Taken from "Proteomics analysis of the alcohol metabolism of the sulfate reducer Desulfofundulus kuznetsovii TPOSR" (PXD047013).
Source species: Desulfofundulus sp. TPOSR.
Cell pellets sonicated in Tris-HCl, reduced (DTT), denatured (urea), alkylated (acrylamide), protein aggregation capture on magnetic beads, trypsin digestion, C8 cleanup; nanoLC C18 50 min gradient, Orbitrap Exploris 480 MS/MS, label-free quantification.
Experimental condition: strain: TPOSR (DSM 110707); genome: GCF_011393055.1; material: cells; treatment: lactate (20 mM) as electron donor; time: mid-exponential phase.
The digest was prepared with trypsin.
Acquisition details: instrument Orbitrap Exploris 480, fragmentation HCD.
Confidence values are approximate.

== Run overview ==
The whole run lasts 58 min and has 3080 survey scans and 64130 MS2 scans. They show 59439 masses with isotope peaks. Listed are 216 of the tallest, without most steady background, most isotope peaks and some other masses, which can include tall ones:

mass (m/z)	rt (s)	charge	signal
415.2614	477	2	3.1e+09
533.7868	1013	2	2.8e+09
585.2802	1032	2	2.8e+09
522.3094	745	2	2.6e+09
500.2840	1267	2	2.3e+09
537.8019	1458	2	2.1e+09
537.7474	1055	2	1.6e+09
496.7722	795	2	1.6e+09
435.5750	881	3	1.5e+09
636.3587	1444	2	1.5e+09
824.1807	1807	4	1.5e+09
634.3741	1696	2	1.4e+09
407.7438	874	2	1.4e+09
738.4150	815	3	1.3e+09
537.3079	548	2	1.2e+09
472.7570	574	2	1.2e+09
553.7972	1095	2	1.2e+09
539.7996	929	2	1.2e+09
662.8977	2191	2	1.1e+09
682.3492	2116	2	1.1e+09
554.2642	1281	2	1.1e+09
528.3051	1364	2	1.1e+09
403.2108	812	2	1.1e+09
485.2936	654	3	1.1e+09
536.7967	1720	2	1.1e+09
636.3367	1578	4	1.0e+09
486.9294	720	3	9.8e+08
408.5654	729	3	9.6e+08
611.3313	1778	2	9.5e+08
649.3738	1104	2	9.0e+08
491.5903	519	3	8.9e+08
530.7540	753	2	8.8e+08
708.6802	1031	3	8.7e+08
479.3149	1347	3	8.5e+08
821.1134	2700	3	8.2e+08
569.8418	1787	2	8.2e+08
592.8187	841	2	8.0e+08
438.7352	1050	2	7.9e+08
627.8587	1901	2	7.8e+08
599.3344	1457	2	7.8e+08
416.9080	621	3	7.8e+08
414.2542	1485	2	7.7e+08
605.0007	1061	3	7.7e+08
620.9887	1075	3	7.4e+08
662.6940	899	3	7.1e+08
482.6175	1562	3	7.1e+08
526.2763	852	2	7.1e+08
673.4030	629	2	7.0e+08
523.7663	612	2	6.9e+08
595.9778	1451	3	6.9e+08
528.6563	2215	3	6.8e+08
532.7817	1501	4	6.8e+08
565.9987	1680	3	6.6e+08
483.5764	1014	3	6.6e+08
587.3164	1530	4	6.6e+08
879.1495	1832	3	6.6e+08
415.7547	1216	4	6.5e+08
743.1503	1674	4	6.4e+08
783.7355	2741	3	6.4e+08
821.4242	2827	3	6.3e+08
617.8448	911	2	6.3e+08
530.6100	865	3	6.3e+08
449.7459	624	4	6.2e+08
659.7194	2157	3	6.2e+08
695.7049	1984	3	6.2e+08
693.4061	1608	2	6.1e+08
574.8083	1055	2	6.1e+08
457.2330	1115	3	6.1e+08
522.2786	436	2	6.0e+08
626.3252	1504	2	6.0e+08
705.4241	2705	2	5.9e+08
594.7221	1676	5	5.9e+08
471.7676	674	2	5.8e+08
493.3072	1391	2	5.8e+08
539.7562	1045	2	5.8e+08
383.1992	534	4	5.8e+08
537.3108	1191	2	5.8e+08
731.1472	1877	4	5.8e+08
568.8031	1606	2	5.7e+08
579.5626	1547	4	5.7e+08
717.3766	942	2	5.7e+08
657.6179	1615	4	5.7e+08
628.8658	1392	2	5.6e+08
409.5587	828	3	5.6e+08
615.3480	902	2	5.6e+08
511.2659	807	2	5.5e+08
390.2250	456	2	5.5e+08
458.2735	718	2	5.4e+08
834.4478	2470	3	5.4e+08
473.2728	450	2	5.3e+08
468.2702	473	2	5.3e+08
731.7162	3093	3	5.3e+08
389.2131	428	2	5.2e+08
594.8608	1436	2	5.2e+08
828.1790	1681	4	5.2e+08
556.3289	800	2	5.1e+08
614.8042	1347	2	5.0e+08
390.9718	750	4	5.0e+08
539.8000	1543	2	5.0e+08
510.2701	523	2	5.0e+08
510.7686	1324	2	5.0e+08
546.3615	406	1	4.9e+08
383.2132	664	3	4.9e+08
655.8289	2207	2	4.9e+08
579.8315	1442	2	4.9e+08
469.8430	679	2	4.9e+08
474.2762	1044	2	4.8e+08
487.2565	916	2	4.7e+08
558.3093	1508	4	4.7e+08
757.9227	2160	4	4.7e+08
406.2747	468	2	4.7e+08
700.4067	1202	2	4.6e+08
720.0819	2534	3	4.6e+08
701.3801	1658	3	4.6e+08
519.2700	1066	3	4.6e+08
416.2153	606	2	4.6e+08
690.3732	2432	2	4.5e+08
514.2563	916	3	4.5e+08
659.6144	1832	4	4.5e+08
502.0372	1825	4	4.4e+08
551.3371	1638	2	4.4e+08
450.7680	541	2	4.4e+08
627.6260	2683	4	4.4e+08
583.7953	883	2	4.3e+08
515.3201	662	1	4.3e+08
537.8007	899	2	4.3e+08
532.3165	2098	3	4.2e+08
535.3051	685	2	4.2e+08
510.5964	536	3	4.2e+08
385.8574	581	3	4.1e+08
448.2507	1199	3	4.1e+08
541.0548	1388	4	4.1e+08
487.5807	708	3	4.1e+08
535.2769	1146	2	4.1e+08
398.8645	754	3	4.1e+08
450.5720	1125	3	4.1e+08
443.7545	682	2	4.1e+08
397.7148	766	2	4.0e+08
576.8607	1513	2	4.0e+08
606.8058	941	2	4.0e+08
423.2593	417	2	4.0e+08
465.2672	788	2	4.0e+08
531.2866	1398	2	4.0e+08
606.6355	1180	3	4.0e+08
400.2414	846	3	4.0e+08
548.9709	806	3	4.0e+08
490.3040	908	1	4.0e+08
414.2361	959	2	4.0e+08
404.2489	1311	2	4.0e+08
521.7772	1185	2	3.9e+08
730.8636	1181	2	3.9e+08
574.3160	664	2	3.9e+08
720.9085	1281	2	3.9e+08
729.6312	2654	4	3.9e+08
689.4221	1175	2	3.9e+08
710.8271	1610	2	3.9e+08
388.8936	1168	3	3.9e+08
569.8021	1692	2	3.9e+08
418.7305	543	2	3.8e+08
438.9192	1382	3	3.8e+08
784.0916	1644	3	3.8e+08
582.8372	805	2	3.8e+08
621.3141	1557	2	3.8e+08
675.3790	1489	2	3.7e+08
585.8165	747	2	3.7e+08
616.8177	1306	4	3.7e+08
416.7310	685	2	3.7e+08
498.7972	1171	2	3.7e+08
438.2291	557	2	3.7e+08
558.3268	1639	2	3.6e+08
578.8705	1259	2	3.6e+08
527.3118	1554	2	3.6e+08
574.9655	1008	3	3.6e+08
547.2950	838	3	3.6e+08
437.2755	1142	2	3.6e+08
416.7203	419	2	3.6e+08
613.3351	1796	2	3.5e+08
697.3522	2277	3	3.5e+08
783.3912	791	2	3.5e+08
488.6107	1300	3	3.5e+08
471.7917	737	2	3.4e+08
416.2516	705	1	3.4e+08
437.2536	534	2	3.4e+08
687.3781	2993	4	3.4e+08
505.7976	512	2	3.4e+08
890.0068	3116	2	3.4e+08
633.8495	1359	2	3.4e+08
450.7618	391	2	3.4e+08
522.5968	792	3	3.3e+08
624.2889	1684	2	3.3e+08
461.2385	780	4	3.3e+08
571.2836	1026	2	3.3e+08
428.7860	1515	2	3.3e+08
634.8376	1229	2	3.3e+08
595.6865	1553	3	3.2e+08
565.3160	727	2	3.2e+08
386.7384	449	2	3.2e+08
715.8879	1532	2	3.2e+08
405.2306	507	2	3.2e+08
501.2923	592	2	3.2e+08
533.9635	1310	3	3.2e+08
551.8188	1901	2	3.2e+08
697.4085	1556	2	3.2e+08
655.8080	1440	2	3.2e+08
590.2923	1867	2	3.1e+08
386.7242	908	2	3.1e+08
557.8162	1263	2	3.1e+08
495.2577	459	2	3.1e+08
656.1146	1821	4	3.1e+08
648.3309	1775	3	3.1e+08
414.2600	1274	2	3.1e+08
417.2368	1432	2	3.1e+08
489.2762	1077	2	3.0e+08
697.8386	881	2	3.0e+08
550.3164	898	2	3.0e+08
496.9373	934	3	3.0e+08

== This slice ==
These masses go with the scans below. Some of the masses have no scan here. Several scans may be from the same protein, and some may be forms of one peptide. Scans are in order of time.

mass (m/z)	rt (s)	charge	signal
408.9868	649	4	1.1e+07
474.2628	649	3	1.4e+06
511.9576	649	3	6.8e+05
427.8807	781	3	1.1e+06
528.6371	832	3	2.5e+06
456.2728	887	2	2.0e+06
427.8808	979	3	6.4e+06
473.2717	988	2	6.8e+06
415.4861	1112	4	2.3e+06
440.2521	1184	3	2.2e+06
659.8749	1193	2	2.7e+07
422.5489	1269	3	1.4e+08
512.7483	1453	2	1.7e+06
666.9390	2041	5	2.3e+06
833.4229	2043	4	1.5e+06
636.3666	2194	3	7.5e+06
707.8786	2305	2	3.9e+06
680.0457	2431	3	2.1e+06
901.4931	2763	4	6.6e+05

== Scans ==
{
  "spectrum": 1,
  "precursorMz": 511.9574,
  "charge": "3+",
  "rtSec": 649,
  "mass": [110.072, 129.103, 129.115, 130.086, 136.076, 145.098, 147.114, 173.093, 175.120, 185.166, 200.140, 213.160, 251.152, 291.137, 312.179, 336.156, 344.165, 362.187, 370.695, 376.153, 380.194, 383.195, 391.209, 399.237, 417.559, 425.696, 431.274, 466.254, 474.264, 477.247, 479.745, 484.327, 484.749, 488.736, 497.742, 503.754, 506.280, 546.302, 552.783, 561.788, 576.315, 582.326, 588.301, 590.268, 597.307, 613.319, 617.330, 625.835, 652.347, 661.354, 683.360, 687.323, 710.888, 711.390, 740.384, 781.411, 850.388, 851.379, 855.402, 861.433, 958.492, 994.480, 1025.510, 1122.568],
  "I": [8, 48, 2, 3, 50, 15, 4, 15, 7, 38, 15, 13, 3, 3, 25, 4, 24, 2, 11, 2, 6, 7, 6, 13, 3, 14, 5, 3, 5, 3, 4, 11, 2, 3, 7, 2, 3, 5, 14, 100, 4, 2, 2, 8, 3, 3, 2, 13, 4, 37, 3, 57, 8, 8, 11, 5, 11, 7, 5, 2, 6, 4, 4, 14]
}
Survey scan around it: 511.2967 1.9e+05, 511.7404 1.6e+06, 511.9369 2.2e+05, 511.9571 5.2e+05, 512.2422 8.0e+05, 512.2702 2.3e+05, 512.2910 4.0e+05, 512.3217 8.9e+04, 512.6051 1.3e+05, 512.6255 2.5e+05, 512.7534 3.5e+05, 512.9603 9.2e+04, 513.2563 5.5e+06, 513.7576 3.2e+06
Assigned peaks: 147.114: y1, 431.274: y4, 546.302: y5, 683.360: y6, 740.384: y7, 370.695: y7^2, 855.402: y8, 484.749: y9^2, 1025.510: y10, 1122.568: y11, 561.788: y11^2, 625.835: y12^2, 417.559: y12^3, 661.354: y13^2, 710.888: y14^2, 474.264: y14^3, 213.160: b2, 129.103: y1-18, 130.086: y1-17, 200.140: y2-18, 552.783: y11-18^2, 652.347: y13-18^2, 185.166: a2, 506.280: precursor-17^3, 383.195: int(PGLD), 110.072: Imm-H, 129.115: Imm-R, 711.390: y14^2 iso1
First choice: LVAKPGLDGHDRGAK
Conf.: firm, 99%
Source protein: Methylmalonyl-CoA mutase, C-terminal domain (SAMN02745219_00419, A0A1M6BJQ0, Desulfofundulus thermosubterraneus)

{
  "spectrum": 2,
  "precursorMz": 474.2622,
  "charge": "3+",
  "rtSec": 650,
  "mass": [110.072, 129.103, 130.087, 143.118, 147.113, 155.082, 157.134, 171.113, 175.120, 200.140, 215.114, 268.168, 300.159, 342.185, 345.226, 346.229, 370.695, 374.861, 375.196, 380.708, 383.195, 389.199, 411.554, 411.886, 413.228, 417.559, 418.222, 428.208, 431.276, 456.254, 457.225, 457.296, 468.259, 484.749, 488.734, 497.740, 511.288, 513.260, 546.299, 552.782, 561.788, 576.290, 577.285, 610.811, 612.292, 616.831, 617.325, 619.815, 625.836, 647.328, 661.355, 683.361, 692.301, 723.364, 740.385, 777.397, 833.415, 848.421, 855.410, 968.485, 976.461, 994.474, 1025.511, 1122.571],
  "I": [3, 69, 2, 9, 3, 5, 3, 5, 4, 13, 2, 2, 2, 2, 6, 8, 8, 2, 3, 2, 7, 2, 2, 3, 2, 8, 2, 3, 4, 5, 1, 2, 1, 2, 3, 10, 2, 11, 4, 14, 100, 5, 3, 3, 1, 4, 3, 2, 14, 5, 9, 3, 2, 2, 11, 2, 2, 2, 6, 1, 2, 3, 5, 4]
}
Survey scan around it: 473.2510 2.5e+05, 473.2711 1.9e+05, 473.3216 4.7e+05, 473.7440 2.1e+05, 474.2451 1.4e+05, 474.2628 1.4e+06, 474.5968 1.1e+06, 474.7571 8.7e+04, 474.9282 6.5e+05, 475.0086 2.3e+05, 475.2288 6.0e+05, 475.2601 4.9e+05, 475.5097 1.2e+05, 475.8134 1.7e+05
Relative to scan 1, the neutral mass is about 113.09 Da lighter. The two peak together, so the shorter may have broken off the longer in the ion source. The peaks in common include that scan's y8, y9^2, y10, y11, y11^2, y12^2, y12^3 and y13^2.
Assigned peaks: 147.113: y1, 431.276: y4, 546.299: y5, 683.361: y6, 342.185: y6^2, 740.385: y7, 370.695: y7^2, 855.410: y8, 428.208: y8^2, 968.485: y9, 484.749: y9^2, 1025.511: y10, 513.260: y10^2, 1122.571: y11, 561.788: y11^2, 374.861: y11^3, 625.836: y12^2, 417.559: y12^3, 661.355: y13^2, 171.113: b2, 129.103: y1-18, 130.087: y1-17, 200.140: y2-18, 723.364: y7-17, 552.782: y11-18^2, 616.831: y12-18^2, 617.325: y12-17^2, 143.118: a2, 468.259: precursor-18^3, 155.082: int(PG), 268.168: int(PGL), 383.195: int(PGLD), 110.072: Imm-H, 375.196: y11^3 iso1
First choice: VAKPGLDGHDRGAK
Conf.: firm, 99%
Source protein: Methylmalonyl-CoA mutase, C-terminal domain (SAMN02745219_00419, A0A1M6BJQ0, Desulfofundulus thermosubterraneus)

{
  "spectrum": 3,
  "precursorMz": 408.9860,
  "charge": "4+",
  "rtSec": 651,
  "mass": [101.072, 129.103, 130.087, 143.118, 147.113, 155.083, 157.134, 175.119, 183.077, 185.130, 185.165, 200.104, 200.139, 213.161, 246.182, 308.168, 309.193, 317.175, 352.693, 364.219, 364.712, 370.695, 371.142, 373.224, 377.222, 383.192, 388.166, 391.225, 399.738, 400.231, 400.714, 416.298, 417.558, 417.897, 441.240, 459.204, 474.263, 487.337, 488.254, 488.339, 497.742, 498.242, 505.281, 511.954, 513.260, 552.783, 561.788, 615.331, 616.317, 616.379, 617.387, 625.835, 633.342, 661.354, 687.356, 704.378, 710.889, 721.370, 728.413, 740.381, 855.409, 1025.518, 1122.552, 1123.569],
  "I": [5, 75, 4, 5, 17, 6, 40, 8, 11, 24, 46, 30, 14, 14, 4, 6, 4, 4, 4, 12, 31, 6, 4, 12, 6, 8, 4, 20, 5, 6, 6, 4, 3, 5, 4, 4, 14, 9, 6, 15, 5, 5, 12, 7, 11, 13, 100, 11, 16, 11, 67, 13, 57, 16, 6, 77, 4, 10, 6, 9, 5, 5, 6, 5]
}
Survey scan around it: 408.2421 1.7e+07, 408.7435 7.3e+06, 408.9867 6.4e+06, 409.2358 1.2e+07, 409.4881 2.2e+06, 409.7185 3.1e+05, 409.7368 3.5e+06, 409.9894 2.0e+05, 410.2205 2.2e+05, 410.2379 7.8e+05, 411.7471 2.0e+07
Relative to scan 1, the neutral mass is about 99.06 Da heavier. The two peak together, so the shorter may have broken off the longer in the ion source. Recurring here: that scan's y8, y10, y11^2, y12^2, y12^3, y13^2, y14^2 and y14^3.
Assigned peaks: 147.113: y1, 740.381: y7, 370.695: y7^2, 855.409: y8, 1025.518: y10, 513.260: y10^2, 561.788: y11^2, 625.835: y12^2, 417.558: y12^3, 661.354: y13^2, 441.240: y13^3, 710.889: y14^2, 474.263: y14^3, 511.954: y15^3, 213.161: b2, 129.103: y1-18, 130.087: y1-17, 200.139: y2-18, 552.783: y11-18^2, 185.165: a2, 383.192: int(PGLD)
First choice: VLVAKPGLDGHDRGAK
Conf.: firm, 99%
Source protein: Methylmalonyl-CoA mutase, C-terminal domain (SAMN02745219_00419, A0A1M6BJQ0, Desulfofundulus thermosubterraneus)

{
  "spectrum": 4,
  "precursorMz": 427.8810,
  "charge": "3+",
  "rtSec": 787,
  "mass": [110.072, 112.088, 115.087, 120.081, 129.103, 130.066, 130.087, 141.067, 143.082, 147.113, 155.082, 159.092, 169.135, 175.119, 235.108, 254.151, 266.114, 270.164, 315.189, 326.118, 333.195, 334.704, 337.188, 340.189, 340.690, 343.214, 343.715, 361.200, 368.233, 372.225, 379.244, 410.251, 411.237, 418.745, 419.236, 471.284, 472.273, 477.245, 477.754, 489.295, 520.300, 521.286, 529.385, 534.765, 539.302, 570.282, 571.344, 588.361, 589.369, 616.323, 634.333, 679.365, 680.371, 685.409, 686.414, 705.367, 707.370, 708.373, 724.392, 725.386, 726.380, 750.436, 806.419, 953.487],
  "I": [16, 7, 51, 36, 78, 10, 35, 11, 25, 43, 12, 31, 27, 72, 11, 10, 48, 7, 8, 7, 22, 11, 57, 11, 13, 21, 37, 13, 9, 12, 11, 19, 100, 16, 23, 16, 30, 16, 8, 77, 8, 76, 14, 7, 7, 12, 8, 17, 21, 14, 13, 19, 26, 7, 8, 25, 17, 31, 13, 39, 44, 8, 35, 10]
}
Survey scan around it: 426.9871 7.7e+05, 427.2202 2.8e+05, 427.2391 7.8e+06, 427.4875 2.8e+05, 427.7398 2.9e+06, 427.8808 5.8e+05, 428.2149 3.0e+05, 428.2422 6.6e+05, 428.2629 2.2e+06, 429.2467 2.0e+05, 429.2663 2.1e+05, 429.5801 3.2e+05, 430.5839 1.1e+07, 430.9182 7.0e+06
Assigned peaks: 147.113: y1, 634.333: y4, 705.367: y5, 806.419: y6, 953.487: y7, 477.245: y7^2, 534.765: y8^2, 570.282: y9^2, 143.082: b2, 129.103: y1-18, 130.087: y1-17, 616.323: y4-18, 115.087: a2, 112.088: Imm-R-17, 120.081: Imm-F, 159.092: Imm-W
First choice: AAADFTAW(ox)REK
Conf.: fair, 70%
Source protein: Uncharacterized conserved protein, DUF1015 family (SAMN02745219_02445, A0A1M6IWM8, Desulfofundulus thermosubterraneus), if the peptide is right

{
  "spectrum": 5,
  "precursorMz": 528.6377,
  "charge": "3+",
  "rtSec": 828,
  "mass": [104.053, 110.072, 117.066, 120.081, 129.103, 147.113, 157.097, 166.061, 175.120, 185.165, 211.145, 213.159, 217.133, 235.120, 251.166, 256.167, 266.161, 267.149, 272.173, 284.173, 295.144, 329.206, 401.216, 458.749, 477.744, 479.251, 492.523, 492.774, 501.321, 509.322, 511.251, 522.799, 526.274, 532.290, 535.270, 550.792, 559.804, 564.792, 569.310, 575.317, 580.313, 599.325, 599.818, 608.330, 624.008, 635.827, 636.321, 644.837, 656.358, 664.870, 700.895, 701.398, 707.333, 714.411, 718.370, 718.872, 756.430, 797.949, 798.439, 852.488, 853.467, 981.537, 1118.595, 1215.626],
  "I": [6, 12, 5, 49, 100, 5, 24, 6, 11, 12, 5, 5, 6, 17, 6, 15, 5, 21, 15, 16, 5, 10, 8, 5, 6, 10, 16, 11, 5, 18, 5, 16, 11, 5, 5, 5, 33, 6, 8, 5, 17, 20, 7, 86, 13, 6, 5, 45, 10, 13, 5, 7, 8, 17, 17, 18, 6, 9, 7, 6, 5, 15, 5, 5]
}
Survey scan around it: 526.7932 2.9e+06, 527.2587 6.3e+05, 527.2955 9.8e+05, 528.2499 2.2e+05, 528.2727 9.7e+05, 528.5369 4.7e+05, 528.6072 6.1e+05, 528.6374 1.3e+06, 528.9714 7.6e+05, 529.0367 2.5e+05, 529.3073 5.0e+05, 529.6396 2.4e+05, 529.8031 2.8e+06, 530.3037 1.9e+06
Assigned peaks: 147.113: y1, 284.173: y2, 509.322: y4, 852.488: y7, 981.537: y8, 1118.595: y9, 559.804: y9^2, 608.330: y10^2, 664.870: y11^2, 714.411: y12^2, 157.097: b2, 256.167: b3, 266.161: y2-18, 267.149: y2-17, 550.792: y9-18^2, 599.325: y10-18^2, 599.818: y10-17^2, 656.358: y11-17^2, 129.103: a2, 185.165: int(VL-28), 211.145: int(LP), 213.159: int(VL), 235.120: int(PH), 707.333: int(PHEETL), 110.072: Imm-H
First choice: GVVLPHEETLPKHK
Conf.: firm, 99%
Source protein: Uncharacterized conserved protein, DUF1015 family (SAMN02745219_02445, A0A1M6IWM8, Desulfofundulus thermosubterraneus)

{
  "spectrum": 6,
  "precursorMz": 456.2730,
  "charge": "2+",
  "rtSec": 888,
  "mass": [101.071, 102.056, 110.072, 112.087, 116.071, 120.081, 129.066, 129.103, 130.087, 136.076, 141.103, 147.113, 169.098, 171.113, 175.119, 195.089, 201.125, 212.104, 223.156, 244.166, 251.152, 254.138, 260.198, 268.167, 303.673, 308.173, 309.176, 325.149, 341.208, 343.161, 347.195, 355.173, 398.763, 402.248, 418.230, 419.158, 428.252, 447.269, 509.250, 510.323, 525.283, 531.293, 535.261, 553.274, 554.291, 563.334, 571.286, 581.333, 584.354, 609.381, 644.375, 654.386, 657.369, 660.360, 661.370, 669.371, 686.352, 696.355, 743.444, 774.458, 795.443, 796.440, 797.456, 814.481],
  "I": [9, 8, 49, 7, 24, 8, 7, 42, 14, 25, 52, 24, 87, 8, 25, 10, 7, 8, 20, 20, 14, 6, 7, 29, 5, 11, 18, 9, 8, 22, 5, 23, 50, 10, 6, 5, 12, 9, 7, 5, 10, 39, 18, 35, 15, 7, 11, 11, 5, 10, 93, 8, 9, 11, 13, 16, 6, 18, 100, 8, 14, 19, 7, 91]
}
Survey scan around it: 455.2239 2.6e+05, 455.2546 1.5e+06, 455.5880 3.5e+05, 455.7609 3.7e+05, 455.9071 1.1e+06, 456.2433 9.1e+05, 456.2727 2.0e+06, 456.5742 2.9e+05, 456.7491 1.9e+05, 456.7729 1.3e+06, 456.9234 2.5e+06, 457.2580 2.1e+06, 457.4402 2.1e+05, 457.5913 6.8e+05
Assigned peaks: 175.119: y1, 402.248: y3, 531.293: y4, 644.375: y5, 743.444: y6, 814.481: y7, 169.098: b2, 268.167: b3, 797.456: y7-17, 141.103: a2, 447.269: precursor-18^2, 171.113: int(AV), 101.071: Imm-Q, 102.056: Imm-E, 112.087: Imm-R-17
First choice: PAVIEQVR
Conf.: firm, 99%
Source protein: Uncharacterized conserved protein, DUF1015 family (SAMN02745219_02445, A0A1M6IWM8, Desulfofundulus thermosubterraneus)

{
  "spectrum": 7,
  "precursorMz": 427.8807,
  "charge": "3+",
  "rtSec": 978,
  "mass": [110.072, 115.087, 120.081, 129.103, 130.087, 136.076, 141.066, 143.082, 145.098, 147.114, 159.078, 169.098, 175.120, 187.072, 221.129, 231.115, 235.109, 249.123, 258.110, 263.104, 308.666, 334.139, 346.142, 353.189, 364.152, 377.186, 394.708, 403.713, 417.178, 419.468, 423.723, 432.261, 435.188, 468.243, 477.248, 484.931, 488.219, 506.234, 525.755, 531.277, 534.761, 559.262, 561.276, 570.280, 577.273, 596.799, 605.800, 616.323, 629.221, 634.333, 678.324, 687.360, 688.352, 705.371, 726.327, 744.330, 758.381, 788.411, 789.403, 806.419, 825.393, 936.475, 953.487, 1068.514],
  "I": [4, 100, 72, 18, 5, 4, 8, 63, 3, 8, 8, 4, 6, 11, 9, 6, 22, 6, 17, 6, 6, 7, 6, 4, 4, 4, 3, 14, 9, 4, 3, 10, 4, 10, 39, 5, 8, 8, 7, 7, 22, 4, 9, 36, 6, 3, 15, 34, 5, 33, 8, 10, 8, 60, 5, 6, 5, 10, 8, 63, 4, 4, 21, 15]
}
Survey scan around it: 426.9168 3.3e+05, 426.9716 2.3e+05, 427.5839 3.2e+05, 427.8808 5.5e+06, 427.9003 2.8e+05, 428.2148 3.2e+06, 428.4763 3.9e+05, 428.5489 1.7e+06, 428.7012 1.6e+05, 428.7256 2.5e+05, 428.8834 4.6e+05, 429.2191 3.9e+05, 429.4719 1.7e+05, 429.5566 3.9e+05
Assigned peaks: 147.114: y1, 432.261: y3, 634.333: y4, 705.371: y5, 353.189: y5^2, 806.419: y6, 403.713: y6^2, 953.487: y7, 477.248: y7^2, 1068.514: y8, 534.761: y8^2, 570.280: y9^2, 605.800: y10^2, 143.082: b2, 129.103: y1-18, 130.087: y1-17, 616.323: y4-18, 308.666: y4-18^2, 687.360: y5-18, 788.411: y6-18, 394.708: y6-18^2, 468.243: y7-18^2, 525.755: y8-18^2, 561.276: y9-18^2, 596.799: y10-18^2, 115.087: a2, 159.078: int(AD-28), 187.072: int(AD), 221.129: int(FT-28), 231.115: int(FT-18), 235.109: int(DF-28), 249.123: int(FT), 258.110: int(AAD), 263.104: int(DF), 334.139: int(ADF), 346.142: int(DFT-18), 364.152: int(DFT), 435.188: int(ADFT), 559.262: int(AW(ox)RE), 120.081: Imm-F
First choice: AAADFTAW(ox)REK
Conf.: good, 90%
Source protein: Uncharacterized conserved protein, DUF1015 family (SAMN02745219_02445, A0A1M6IWM8, Desulfofundulus thermosubterraneus)

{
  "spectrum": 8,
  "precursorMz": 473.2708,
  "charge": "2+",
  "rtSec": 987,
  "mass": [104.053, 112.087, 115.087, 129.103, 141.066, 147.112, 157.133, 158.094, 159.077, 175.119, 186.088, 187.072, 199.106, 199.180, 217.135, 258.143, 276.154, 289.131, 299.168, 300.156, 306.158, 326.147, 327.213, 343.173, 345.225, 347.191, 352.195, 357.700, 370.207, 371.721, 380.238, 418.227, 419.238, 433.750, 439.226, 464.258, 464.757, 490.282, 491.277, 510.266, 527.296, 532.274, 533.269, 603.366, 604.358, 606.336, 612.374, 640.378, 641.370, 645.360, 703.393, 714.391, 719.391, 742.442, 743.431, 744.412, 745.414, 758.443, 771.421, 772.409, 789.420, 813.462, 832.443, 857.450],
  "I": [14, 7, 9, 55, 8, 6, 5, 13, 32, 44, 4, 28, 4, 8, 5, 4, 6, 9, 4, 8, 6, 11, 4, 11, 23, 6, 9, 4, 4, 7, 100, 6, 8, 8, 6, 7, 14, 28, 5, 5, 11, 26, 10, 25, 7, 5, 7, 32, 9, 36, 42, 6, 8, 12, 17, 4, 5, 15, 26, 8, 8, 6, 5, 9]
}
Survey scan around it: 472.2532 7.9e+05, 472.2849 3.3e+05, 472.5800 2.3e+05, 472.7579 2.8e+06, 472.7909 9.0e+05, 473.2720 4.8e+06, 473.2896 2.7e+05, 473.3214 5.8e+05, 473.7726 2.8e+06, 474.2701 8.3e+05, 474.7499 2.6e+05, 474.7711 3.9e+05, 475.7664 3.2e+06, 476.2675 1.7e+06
Assigned peaks: 175.119: y1, 306.158: y2, 490.282: y4, 603.366: y5, 380.238: y6^2, 187.072: b2, 343.173: b3, 527.296: b5, 640.378: b6, 771.421: b7, 158.094: y1-17, 289.131: y2-17, 742.442: y6-17, 371.721: y6-17^2, 326.147: b3-17, 510.266: b5-17, 159.077: a2, 464.757: precursor-17^2, 104.053: Imm-M, 112.087: Imm-R-17
First choice: ADRLALMR
Conf.: good, 90%
Source protein: a variant or close relative of Uncharacterized conserved protein, DUF1015 family (SAMN02745219_02445, A0A1M6IWM8, Desulfofundulus thermosubterraneus)
Probable co-eluting peptide: DALINAAEK, 2+, precursor 472.76. Ions: 147.112: y1, 276.154: y2, 300.156: b3, 347.191: y3, 532.274: y5, 645.360: y6, 758.443: y7

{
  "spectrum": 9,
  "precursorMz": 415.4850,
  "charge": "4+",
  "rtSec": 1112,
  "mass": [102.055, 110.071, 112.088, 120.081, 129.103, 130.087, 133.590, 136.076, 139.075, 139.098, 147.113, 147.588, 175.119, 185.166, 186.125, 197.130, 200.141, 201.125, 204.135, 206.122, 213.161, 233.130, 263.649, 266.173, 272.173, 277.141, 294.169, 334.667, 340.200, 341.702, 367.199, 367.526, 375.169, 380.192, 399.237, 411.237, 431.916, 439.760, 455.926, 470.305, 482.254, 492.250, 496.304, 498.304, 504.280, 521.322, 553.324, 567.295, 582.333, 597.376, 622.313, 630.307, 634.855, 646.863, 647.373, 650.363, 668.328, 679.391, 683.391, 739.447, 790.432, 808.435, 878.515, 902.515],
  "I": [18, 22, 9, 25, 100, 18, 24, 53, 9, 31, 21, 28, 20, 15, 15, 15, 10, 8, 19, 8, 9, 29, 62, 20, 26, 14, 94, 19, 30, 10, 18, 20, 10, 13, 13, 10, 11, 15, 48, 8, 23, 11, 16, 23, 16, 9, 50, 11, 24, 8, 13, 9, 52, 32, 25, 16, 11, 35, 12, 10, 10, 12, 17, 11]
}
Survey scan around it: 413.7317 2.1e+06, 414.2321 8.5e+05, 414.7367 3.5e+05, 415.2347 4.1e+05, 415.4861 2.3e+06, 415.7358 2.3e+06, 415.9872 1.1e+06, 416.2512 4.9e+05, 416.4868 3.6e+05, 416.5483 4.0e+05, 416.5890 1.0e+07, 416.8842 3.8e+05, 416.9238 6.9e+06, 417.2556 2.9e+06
Assigned peaks: 147.113: y1, 204.135: y2, 367.199: y3, 878.515: y7, 439.760: y7^2, 496.304: y8^2, 553.324: y9^2, 634.855: y10^2, 455.926: y11^3, 294.169: b2, 147.588: b2^2, 668.328: b5, 334.667: b5^2, 646.863: b10^2, 129.103: y1-18, 130.087: y1-17, 186.125: y2-18, 277.141: b2-17, 139.075: b2-17^2, 266.173: a2, 375.169: int(PYN), 102.055: Imm-E, 110.071: Imm-H, 112.088: Imm-R-17, 136.076: Imm-Y
First choice: RHPYNIIRLEYGK
Conf.: firm, 99%
Source protein: Uncharacterized conserved protein, DUF1015 family (SAMN02745219_02445, A0A1M6IWM8, Desulfofundulus thermosubterraneus)
Probable co-eluting peptide: RLEVVEAFRK, 3+, precursor 416.25. Ions: 399.237: b3, 498.304: b4, 521.322: y4, 597.376: b5, 650.363: y5

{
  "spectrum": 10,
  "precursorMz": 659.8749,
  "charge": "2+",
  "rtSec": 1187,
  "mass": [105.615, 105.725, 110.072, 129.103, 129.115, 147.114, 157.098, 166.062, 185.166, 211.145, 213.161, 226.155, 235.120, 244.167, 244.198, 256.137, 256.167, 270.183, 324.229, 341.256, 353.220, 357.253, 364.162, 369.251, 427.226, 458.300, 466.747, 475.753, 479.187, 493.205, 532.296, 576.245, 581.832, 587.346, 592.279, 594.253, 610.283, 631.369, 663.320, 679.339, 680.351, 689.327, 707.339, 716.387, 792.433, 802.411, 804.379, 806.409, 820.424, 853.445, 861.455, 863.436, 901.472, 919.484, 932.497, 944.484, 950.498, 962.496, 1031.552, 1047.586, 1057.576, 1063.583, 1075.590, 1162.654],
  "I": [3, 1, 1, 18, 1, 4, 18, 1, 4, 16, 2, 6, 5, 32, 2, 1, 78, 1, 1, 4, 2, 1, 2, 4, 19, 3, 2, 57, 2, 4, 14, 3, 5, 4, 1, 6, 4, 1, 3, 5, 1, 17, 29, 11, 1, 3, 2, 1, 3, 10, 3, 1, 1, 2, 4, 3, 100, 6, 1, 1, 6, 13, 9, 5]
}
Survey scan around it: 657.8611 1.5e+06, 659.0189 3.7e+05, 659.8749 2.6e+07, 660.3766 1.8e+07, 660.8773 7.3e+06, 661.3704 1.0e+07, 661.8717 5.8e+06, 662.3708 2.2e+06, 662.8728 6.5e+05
Compared with scan 5, this peptide measures about 265.16 Da lighter. Recurring here: that scan's b2, b3 and y1. Shifted by that mass, divided by the ion's charge: scan 5's y4 to 244.167 (y2 here), y7 to 587.346 (y5 here), y8 to 716.387 (y6 here), y9 to 853.445 (y7 here), y9^2 to 427.226 (y7^2 here).
Assigned peaks: 147.114: y1, 244.167: y2, 357.253: y3, 458.300: y4, 587.346: y5, 716.387: y6, 853.445: y7, 427.226: y7^2, 950.498: y8, 475.753: y8^2, 1063.583: y9, 532.296: y9^2, 1162.654: y10, 581.832: y10^2, 631.369: y11^2, 157.098: b2, 256.167: b3, 369.251: b4, 861.455: b8, 962.496: b9, 1075.590: b10, 226.155: y2-18, 932.497: y8-18, 466.747: y8-18^2, 944.484: b9-18, 1057.576: b10-18, 129.103: a2, 341.256: a4, 1047.586: a10, 185.166: int(VL-28), 211.145: int(LP), 213.161: int(VL), 235.120: int(PH), 364.162: int(PHE), 493.205: int(PHEE), 594.253: int(PHEET), 707.339: int(PHEETL), 110.072: Imm-H
First choice: GVVLPHEETLPK
Conf.: firm, 99%
Source protein: Uncharacterized conserved protein, DUF1015 family (SAMN02745219_02445, A0A1M6IWM8, Desulfofundulus thermosubterraneus)

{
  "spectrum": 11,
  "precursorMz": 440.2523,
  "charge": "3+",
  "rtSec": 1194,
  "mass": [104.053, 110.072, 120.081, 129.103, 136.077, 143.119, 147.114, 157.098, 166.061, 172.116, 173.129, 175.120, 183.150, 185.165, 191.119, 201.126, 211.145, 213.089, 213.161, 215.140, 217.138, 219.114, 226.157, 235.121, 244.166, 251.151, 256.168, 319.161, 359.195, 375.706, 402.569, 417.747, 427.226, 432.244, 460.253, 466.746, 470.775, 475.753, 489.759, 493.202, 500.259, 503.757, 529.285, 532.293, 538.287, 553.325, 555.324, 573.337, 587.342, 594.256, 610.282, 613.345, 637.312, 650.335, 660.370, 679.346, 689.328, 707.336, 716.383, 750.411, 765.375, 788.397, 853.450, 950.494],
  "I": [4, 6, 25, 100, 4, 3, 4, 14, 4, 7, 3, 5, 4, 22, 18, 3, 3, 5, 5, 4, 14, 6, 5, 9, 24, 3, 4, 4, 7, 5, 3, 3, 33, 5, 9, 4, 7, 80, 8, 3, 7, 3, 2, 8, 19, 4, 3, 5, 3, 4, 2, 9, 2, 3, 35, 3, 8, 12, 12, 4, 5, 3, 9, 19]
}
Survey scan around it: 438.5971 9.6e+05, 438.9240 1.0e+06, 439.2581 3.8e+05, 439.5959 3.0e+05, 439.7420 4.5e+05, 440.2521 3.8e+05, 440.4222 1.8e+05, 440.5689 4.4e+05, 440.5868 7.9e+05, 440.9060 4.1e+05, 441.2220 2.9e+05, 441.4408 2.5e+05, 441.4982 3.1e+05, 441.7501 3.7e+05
The same neutral mass as scan 10, at another charge and at about the same time. Shared peaks include that scan's y2, y5, y6, y7, y7^2, y8, y8^2 and y9^2.
Assigned peaks: 147.114: y1, 244.166: y2, 587.342: y5, 716.383: y6, 853.450: y7, 427.226: y7^2, 950.494: y8, 475.753: y8^2, 532.293: y9^2, 157.098: b2, 256.168: b3, 226.157: y2-18, 466.746: y8-18^2, 529.285: b10-18^2, 129.103: a2, 183.150: int(LP-28), 185.165: int(VL-28), 211.145: int(LP), 213.161: int(VL), 215.140: int(TL), 235.121: int(PH), 493.202: int(PHEE), 594.256: int(PHEET), 707.336: int(PHEETL), 110.072: Imm-H
First choice: GVVLPHEETLPK
Conf.: firm, 99%
Source protein: Uncharacterized conserved protein, DUF1015 family (SAMN02745219_02445, A0A1M6IWM8, Desulfofundulus thermosubterraneus)

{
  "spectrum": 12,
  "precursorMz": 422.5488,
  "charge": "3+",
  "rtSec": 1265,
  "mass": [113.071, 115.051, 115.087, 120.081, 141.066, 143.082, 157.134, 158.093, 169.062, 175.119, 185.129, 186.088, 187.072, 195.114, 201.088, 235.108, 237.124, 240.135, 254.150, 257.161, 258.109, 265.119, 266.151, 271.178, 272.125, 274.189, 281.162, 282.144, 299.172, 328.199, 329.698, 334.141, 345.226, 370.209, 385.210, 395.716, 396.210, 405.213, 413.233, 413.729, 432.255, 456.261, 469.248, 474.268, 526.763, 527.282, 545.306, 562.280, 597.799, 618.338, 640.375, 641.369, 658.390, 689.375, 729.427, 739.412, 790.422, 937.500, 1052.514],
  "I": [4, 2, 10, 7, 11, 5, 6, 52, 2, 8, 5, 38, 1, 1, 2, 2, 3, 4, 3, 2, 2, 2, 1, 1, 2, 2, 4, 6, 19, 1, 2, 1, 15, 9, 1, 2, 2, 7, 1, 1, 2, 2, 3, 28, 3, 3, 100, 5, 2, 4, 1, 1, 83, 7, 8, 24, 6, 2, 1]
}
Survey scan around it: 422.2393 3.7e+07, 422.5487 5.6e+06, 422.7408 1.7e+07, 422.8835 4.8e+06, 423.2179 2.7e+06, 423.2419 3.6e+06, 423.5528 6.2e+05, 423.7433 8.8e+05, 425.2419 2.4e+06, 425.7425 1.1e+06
Compared with scan 7, this peptide measures about 16.00 Da lighter. Shared peaks include scan 7's b2 and y3. Shifted by that mass, divided by the ion's charge: scan 7's y4 to 618.338, y5 to 689.375, y6 to 790.422, y6^2 to 395.716, y7 to 937.500.
Assigned peaks: 432.255: y3, 618.338: y4, 689.375: y5, 790.422: y6, 395.716: y6^2, 937.500: y7, 469.248: y7^2, 1052.514: y8, 526.763: y8^2, 562.280: y9^2, 597.799: y10^2, 143.082: b2, 115.087: a2, 120.081: Imm-F
First choice: AAADFTAWREK
Conf.: good, 90%
Source protein: Uncharacterized conserved protein, DUF1015 family (SAMN02745219_02445, A0A1M6IWM8, Desulfofundulus thermosubterraneus)

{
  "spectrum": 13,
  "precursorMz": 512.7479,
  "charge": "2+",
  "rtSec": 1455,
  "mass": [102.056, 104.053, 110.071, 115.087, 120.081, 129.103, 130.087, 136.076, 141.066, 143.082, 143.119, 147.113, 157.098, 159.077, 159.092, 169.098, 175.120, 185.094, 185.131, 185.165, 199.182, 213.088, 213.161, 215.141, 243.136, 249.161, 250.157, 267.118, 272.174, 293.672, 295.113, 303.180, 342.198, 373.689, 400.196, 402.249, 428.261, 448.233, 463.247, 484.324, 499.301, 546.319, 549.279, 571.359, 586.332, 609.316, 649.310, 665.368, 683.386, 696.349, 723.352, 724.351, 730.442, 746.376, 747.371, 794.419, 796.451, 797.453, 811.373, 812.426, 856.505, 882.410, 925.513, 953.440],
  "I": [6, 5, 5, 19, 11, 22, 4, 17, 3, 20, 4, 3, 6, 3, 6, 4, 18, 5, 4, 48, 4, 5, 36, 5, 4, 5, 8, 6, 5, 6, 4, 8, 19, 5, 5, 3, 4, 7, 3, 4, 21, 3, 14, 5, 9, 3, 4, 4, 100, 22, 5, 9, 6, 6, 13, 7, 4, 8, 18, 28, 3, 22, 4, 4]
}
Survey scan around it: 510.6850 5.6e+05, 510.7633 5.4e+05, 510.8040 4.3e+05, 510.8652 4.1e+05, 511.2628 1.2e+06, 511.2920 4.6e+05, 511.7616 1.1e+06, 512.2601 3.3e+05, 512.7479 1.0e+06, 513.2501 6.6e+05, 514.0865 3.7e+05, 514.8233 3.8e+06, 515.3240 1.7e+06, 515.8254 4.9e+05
Relative to scan 7, the neutral mass is about 257.14 Da lighter. Recurring here: scan 7's b2. Shifted by that mass: scan 7's y3 to 175.120 (y1 here), y5 to 448.233 (y3 here), y6 to 549.279 (y4 here), y7 to 696.349 (y5 here), y8 to 811.373 (y6 here).
Assigned peaks: 175.120: y1, 448.233: y3, 549.279: y4, 696.349: y5, 811.373: y6, 882.410: y7, 953.440: y8, 143.082: b2, 115.087: a2, 120.081: Imm-F, 159.092: Imm-W
First choice: AAADFTAW(ox)R
Conf.: fair, 75%
Source protein: Uncharacterized conserved protein, DUF1015 family (SAMN02745219_02445, A0A1M6IWM8, Desulfofundulus thermosubterraneus), if the peptide is right

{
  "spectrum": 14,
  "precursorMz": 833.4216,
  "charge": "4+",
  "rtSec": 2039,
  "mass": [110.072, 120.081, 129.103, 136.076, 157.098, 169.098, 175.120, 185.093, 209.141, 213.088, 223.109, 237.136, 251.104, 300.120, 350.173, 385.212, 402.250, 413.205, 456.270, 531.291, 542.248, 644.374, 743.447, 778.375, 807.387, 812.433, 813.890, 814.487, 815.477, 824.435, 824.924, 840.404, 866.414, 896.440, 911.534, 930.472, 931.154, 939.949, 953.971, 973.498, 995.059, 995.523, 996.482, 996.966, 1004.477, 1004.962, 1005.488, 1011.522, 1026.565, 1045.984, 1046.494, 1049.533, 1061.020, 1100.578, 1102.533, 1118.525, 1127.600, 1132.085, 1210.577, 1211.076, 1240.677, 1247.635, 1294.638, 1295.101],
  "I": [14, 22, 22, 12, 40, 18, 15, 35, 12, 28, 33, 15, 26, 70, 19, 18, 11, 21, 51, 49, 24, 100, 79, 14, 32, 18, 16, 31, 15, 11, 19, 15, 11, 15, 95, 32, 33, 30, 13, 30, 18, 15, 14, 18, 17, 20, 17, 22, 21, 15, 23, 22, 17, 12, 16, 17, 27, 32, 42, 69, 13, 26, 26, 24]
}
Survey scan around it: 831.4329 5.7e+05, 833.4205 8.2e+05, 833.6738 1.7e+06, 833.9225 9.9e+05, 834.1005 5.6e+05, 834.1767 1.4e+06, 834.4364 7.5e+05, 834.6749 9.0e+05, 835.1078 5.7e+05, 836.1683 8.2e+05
Against scan 6, this peptide measures about 2419.13 Da heavier. The peaks in common include scan 6's y1, y3, y4, y5, y6 and y7.
Assigned peaks: 175.120: y1, 402.250: y3, 531.291: y4, 644.374: y5, 743.447: y6, 814.487: y7, 911.534: y8, 456.270: y8^2, 1026.565: y9, 1127.600: y10, 1240.677: y11, 973.498: y25^3, 1049.533: y27^3, 185.093: b2, 300.120: b3, 413.205: b4, 1045.984: b18^2, 1102.533: b19^2, 1210.577: b21^2, 807.387: b21^3, 1294.638: b23^2, 896.440: b24^3, 157.098: a2, 385.212: a4, 169.098: int(PA), 213.088: int(PD), 110.072: Imm-H, 120.081: Imm-F, 1046.494: b18^2 iso1, 1211.076: b21^2 iso1
First choice: SPDLDFTDENGHAHRLWVITDPAVIEQVR
Conf.: good, 90%
Source protein: Uncharacterized conserved protein, DUF1015 family (SAMN02745219_02445, A0A1M6IWM8, Desulfofundulus thermosubterraneus)

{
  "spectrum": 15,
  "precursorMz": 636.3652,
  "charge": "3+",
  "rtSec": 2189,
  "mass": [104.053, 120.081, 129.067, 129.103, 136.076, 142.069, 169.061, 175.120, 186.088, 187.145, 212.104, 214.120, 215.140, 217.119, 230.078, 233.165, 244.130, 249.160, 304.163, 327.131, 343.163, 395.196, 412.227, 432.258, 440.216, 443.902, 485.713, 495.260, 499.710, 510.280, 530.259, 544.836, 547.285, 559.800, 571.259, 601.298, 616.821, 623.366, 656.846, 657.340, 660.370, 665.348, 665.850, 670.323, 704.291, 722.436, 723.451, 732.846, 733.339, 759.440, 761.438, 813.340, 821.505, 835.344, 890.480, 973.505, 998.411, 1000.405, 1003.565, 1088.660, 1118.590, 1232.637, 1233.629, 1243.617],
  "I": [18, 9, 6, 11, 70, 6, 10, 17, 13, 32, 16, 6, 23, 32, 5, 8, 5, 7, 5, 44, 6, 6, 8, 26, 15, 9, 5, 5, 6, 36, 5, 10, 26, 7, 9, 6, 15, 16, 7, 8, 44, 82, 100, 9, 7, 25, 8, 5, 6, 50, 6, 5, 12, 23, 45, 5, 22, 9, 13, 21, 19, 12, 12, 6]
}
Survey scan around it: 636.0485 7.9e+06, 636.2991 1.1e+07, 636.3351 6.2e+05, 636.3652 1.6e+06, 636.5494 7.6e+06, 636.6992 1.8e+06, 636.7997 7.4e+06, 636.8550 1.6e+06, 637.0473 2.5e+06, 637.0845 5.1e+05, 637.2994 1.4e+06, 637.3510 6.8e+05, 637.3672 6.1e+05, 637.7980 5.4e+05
Assigned peaks: 175.120: y1, 510.280: y4, 623.366: y5, 722.436: y6, 821.505: y7, 1088.660: y10, 544.836: y10^2, 215.140: b2, 973.505: b9, 187.145: a2, 136.076: Imm-Y
First choice: TLVNLYDPGLVVLPTHR
Conf.: firm, 99%
Source protein: Uncharacterized conserved protein, DUF1015 family (SAMN02745219_02445, A0A1M6IWM8, Desulfofundulus thermosubterraneus)

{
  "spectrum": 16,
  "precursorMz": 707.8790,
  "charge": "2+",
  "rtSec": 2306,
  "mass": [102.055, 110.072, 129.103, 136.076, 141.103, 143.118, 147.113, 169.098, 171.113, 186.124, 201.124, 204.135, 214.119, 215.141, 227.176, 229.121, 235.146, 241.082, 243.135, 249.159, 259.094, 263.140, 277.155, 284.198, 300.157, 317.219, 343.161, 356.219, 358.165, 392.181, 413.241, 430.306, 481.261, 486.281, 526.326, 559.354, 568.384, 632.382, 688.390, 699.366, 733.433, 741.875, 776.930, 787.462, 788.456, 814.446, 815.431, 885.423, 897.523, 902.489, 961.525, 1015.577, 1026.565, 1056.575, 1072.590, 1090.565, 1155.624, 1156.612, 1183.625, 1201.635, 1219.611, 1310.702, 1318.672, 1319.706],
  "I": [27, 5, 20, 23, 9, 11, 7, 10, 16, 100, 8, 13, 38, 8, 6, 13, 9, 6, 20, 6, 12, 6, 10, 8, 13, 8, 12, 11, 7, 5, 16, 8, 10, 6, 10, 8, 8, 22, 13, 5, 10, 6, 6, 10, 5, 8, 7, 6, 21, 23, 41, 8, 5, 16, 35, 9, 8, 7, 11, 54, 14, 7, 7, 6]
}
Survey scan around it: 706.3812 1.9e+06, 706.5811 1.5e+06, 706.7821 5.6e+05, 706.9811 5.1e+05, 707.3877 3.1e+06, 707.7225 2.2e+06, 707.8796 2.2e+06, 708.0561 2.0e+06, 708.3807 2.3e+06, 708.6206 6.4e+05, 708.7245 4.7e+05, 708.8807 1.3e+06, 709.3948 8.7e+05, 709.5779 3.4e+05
Assigned peaks: 147.113: y1, 204.135: y2, 317.219: y3, 430.306: y4, 559.354: y5, 688.390: y6, 787.462: y7, 902.489: y8, 1015.577: y9, 1072.590: y10, 1201.635: y11, 214.119: b2, 343.161: b3, 129.103: y1-18, 1183.625: y11-18, 186.124: a2, 699.366: precursor-17^2, 284.198: int(LLG), 300.157: int(EGL), 356.219: int(ELL), 358.165: int(VEE), 413.241: int(ELLG), 102.055: Imm-E
First choice: NVEGLDVEELLGK
Conf.: firm, 99%
Source protein: Uncharacterized conserved protein, DUF1015 family (SAMN02745219_02445, A0A1M6IWM8, Desulfofundulus thermosubterraneus)

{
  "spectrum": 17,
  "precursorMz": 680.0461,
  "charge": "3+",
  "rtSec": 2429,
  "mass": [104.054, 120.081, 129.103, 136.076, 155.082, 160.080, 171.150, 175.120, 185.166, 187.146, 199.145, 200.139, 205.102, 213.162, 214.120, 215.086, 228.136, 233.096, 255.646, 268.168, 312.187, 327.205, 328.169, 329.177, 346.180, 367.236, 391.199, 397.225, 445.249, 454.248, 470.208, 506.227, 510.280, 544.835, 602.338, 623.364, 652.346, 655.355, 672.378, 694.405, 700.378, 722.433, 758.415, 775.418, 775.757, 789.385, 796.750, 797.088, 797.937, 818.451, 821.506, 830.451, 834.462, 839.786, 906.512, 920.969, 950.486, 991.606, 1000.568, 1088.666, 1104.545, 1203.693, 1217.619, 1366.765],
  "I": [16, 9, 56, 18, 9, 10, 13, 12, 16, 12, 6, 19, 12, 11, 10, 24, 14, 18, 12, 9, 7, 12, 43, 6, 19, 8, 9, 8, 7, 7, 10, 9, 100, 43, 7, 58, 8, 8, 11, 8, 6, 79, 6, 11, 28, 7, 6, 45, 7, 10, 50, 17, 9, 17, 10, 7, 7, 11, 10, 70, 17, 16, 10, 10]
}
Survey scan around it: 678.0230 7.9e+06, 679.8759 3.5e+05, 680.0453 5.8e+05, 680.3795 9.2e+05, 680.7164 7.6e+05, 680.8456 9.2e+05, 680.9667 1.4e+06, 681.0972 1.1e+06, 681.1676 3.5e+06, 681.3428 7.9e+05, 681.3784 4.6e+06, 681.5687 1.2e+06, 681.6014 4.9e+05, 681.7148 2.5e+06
Compared with scan 15, the neutral mass is about 131.04 Da heavier. Recurring here: that scan's y1, y4, y5, y6, y7, y10 and y10^2. Moved by the same mass: that scan's b2 to 346.180 (b3 here), b9 to 1104.545 (b10 here).
Assigned peaks: 175.120: y1, 510.280: y4, 255.646: y4^2, 623.364: y5, 312.187: y5^2, 722.433: y6, 821.506: y7, 991.606: y9, 1088.666: y10, 544.835: y10^2, 1203.693: y11, 1366.765: y12, 233.096: b2, 346.180: b3, 445.249: b4, 672.378: b6, 1104.545: b10, 1217.619: b11, 215.086: b2-18, 328.169: b3-18, 655.355: b6-17, 205.102: a2, 155.082: int(PG), 171.150: int(VV-28), 185.166: int(LV-28), 199.145: int(VV), 200.139: int(NL-28), 213.162: int(LV), 214.120: int(VN), 228.136: int(NL), 268.168: int(PGL), 327.205: int(LVN), 367.236: int(PGLV), 391.199: int(NLY), 506.227: int(NLYD), 104.054: Imm-M, 136.076: Imm-Y
First choice: MTLVNLYDPGLVVLPTHR
Conf.: firm, 99%
Source protein: Uncharacterized conserved protein, DUF1015 family (SAMN02745219_02445, A0A1M6IWM8, Desulfofundulus thermosubterraneus)

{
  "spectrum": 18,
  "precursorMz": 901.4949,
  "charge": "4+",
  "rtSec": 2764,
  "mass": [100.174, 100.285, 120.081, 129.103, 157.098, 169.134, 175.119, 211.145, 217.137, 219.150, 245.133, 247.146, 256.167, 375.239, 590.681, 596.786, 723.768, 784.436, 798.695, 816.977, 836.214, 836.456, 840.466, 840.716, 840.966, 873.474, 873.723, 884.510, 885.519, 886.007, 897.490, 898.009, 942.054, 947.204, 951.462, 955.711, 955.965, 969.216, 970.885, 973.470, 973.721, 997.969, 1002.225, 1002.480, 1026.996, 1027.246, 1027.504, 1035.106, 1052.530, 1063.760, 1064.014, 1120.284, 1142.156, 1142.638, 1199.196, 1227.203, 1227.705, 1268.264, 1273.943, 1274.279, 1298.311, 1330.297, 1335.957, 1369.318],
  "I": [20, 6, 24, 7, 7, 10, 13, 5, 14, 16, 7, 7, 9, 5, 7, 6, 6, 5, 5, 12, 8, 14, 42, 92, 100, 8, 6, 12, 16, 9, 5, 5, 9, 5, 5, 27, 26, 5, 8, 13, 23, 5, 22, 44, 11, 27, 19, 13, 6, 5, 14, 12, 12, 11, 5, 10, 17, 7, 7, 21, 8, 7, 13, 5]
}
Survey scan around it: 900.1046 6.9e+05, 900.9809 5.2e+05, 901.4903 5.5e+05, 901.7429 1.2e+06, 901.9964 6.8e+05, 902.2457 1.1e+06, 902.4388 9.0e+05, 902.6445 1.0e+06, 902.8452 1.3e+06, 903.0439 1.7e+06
Assigned peaks: 175.119: y1, 885.519: y9, 816.977: y15^2, 590.681: y16^3, 942.054: y17^2, 1035.106: y19^2, 1142.156: y21^2, 1227.203: y23^2, 1120.284: y32^3, 840.466: y32^4, 245.133: b2, 217.137: a2, 840.716: y32^4 iso1, 840.966: y32^4 iso2, 1227.705: y23^2 iso1
First choice: LMPAGHSAAWQGLDVSVLHHLILDRLLGIGGAER
Conf.: good, 90%
Source protein: Uncharacterized conserved protein, DUF1015 family (SAMN02745219_02445, A0A1M6IWM8, Desulfofundulus thermosubterraneus)

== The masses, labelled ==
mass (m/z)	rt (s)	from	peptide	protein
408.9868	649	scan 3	VLVAKPGLDGHDRGAK	Methylmalonyl-CoA mutase, C-terminal domain (A0A1M6BJQ0)
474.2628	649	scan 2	VAKPGLDGHDRGAK	Methylmalonyl-CoA mutase, C-terminal domain (A0A1M6BJQ0)
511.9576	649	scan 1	LVAKPGLDGHDRGAK	Methylmalonyl-CoA mutase, C-terminal domain (A0A1M6BJQ0)
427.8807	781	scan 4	AAADFTAW(ox)REK (uncertain)	Uncharacterized conserved protein, DUF1015 family (A0A1M6IWM8), if the peptide is right
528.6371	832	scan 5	GVVLPHEETLPKHK	Uncharacterized conserved protein, DUF1015 family (A0A1M6IWM8)
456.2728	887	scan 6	PAVIEQVR	Uncharacterized conserved protein, DUF1015 family (A0A1M6IWM8)
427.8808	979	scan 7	AAADFTAW(ox)REK	Uncharacterized conserved protein, DUF1015 family (A0A1M6IWM8)
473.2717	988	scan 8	ADRLALMR	a variant or close relative of Uncharacterized conserved protein, DUF1015 family (A0A1M6IWM8)
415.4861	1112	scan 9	RHPYNIIRLEYGK	Uncharacterized conserved protein, DUF1015 family (A0A1M6IWM8)
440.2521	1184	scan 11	GVVLPHEETLPK	Uncharacterized conserved protein, DUF1015 family (A0A1M6IWM8)
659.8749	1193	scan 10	GVVLPHEETLPK	Uncharacterized conserved protein, DUF1015 family (A0A1M6IWM8)
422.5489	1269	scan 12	AAADFTAWREK	Uncharacterized conserved protein, DUF1015 family (A0A1M6IWM8)
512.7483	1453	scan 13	AAADFTAW(ox)R (uncertain)	Uncharacterized conserved protein, DUF1015 family (A0A1M6IWM8), if the peptide is right
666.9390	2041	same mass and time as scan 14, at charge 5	SPDLDFTDENGHAHRLWVITDPAVIEQVR	Uncharacterized conserved protein, DUF1015 family (A0A1M6IWM8)
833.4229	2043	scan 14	SPDLDFTDENGHAHRLWVITDPAVIEQVR	Uncharacterized conserved protein, DUF1015 family (A0A1M6IWM8)
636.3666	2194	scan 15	TLVNLYDPGLVVLPTHR	Uncharacterized conserved protein, DUF1015 family (A0A1M6IWM8)
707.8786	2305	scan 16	NVEGLDVEELLGK	Uncharacterized conserved protein, DUF1015 family (A0A1M6IWM8)
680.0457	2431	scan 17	MTLVNLYDPGLVVLPTHR	Uncharacterized conserved protein, DUF1015 family (A0A1M6IWM8)
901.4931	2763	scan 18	LMPAGHSAAWQGLDVSVLHHLILDRLLGIGGAER	Uncharacterized conserved protein, DUF1015 family (A0A1M6IWM8)

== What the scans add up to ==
- Scans 1, 2 and 3: 3 peptides of Methylmalonyl-CoA mutase, C-terminal domain (SAMN02745219_00419, A0A1M6BJQ0, Desulfofundulus thermosubterraneus). These scans cover residues 8-23 of its 141 residues.
- Scans 5, 6, 7, 8, 9, 10, 11, 12, 14, 15, 16, 17 and 18: 11 peptides of Uncharacterized conserved protein, DUF1015 family (SAMN02745219_02445, A0A1M6IWM8, Desulfofundulus thermosubterraneus) or of its close relatives. Scans 4 and 13 may belong here too.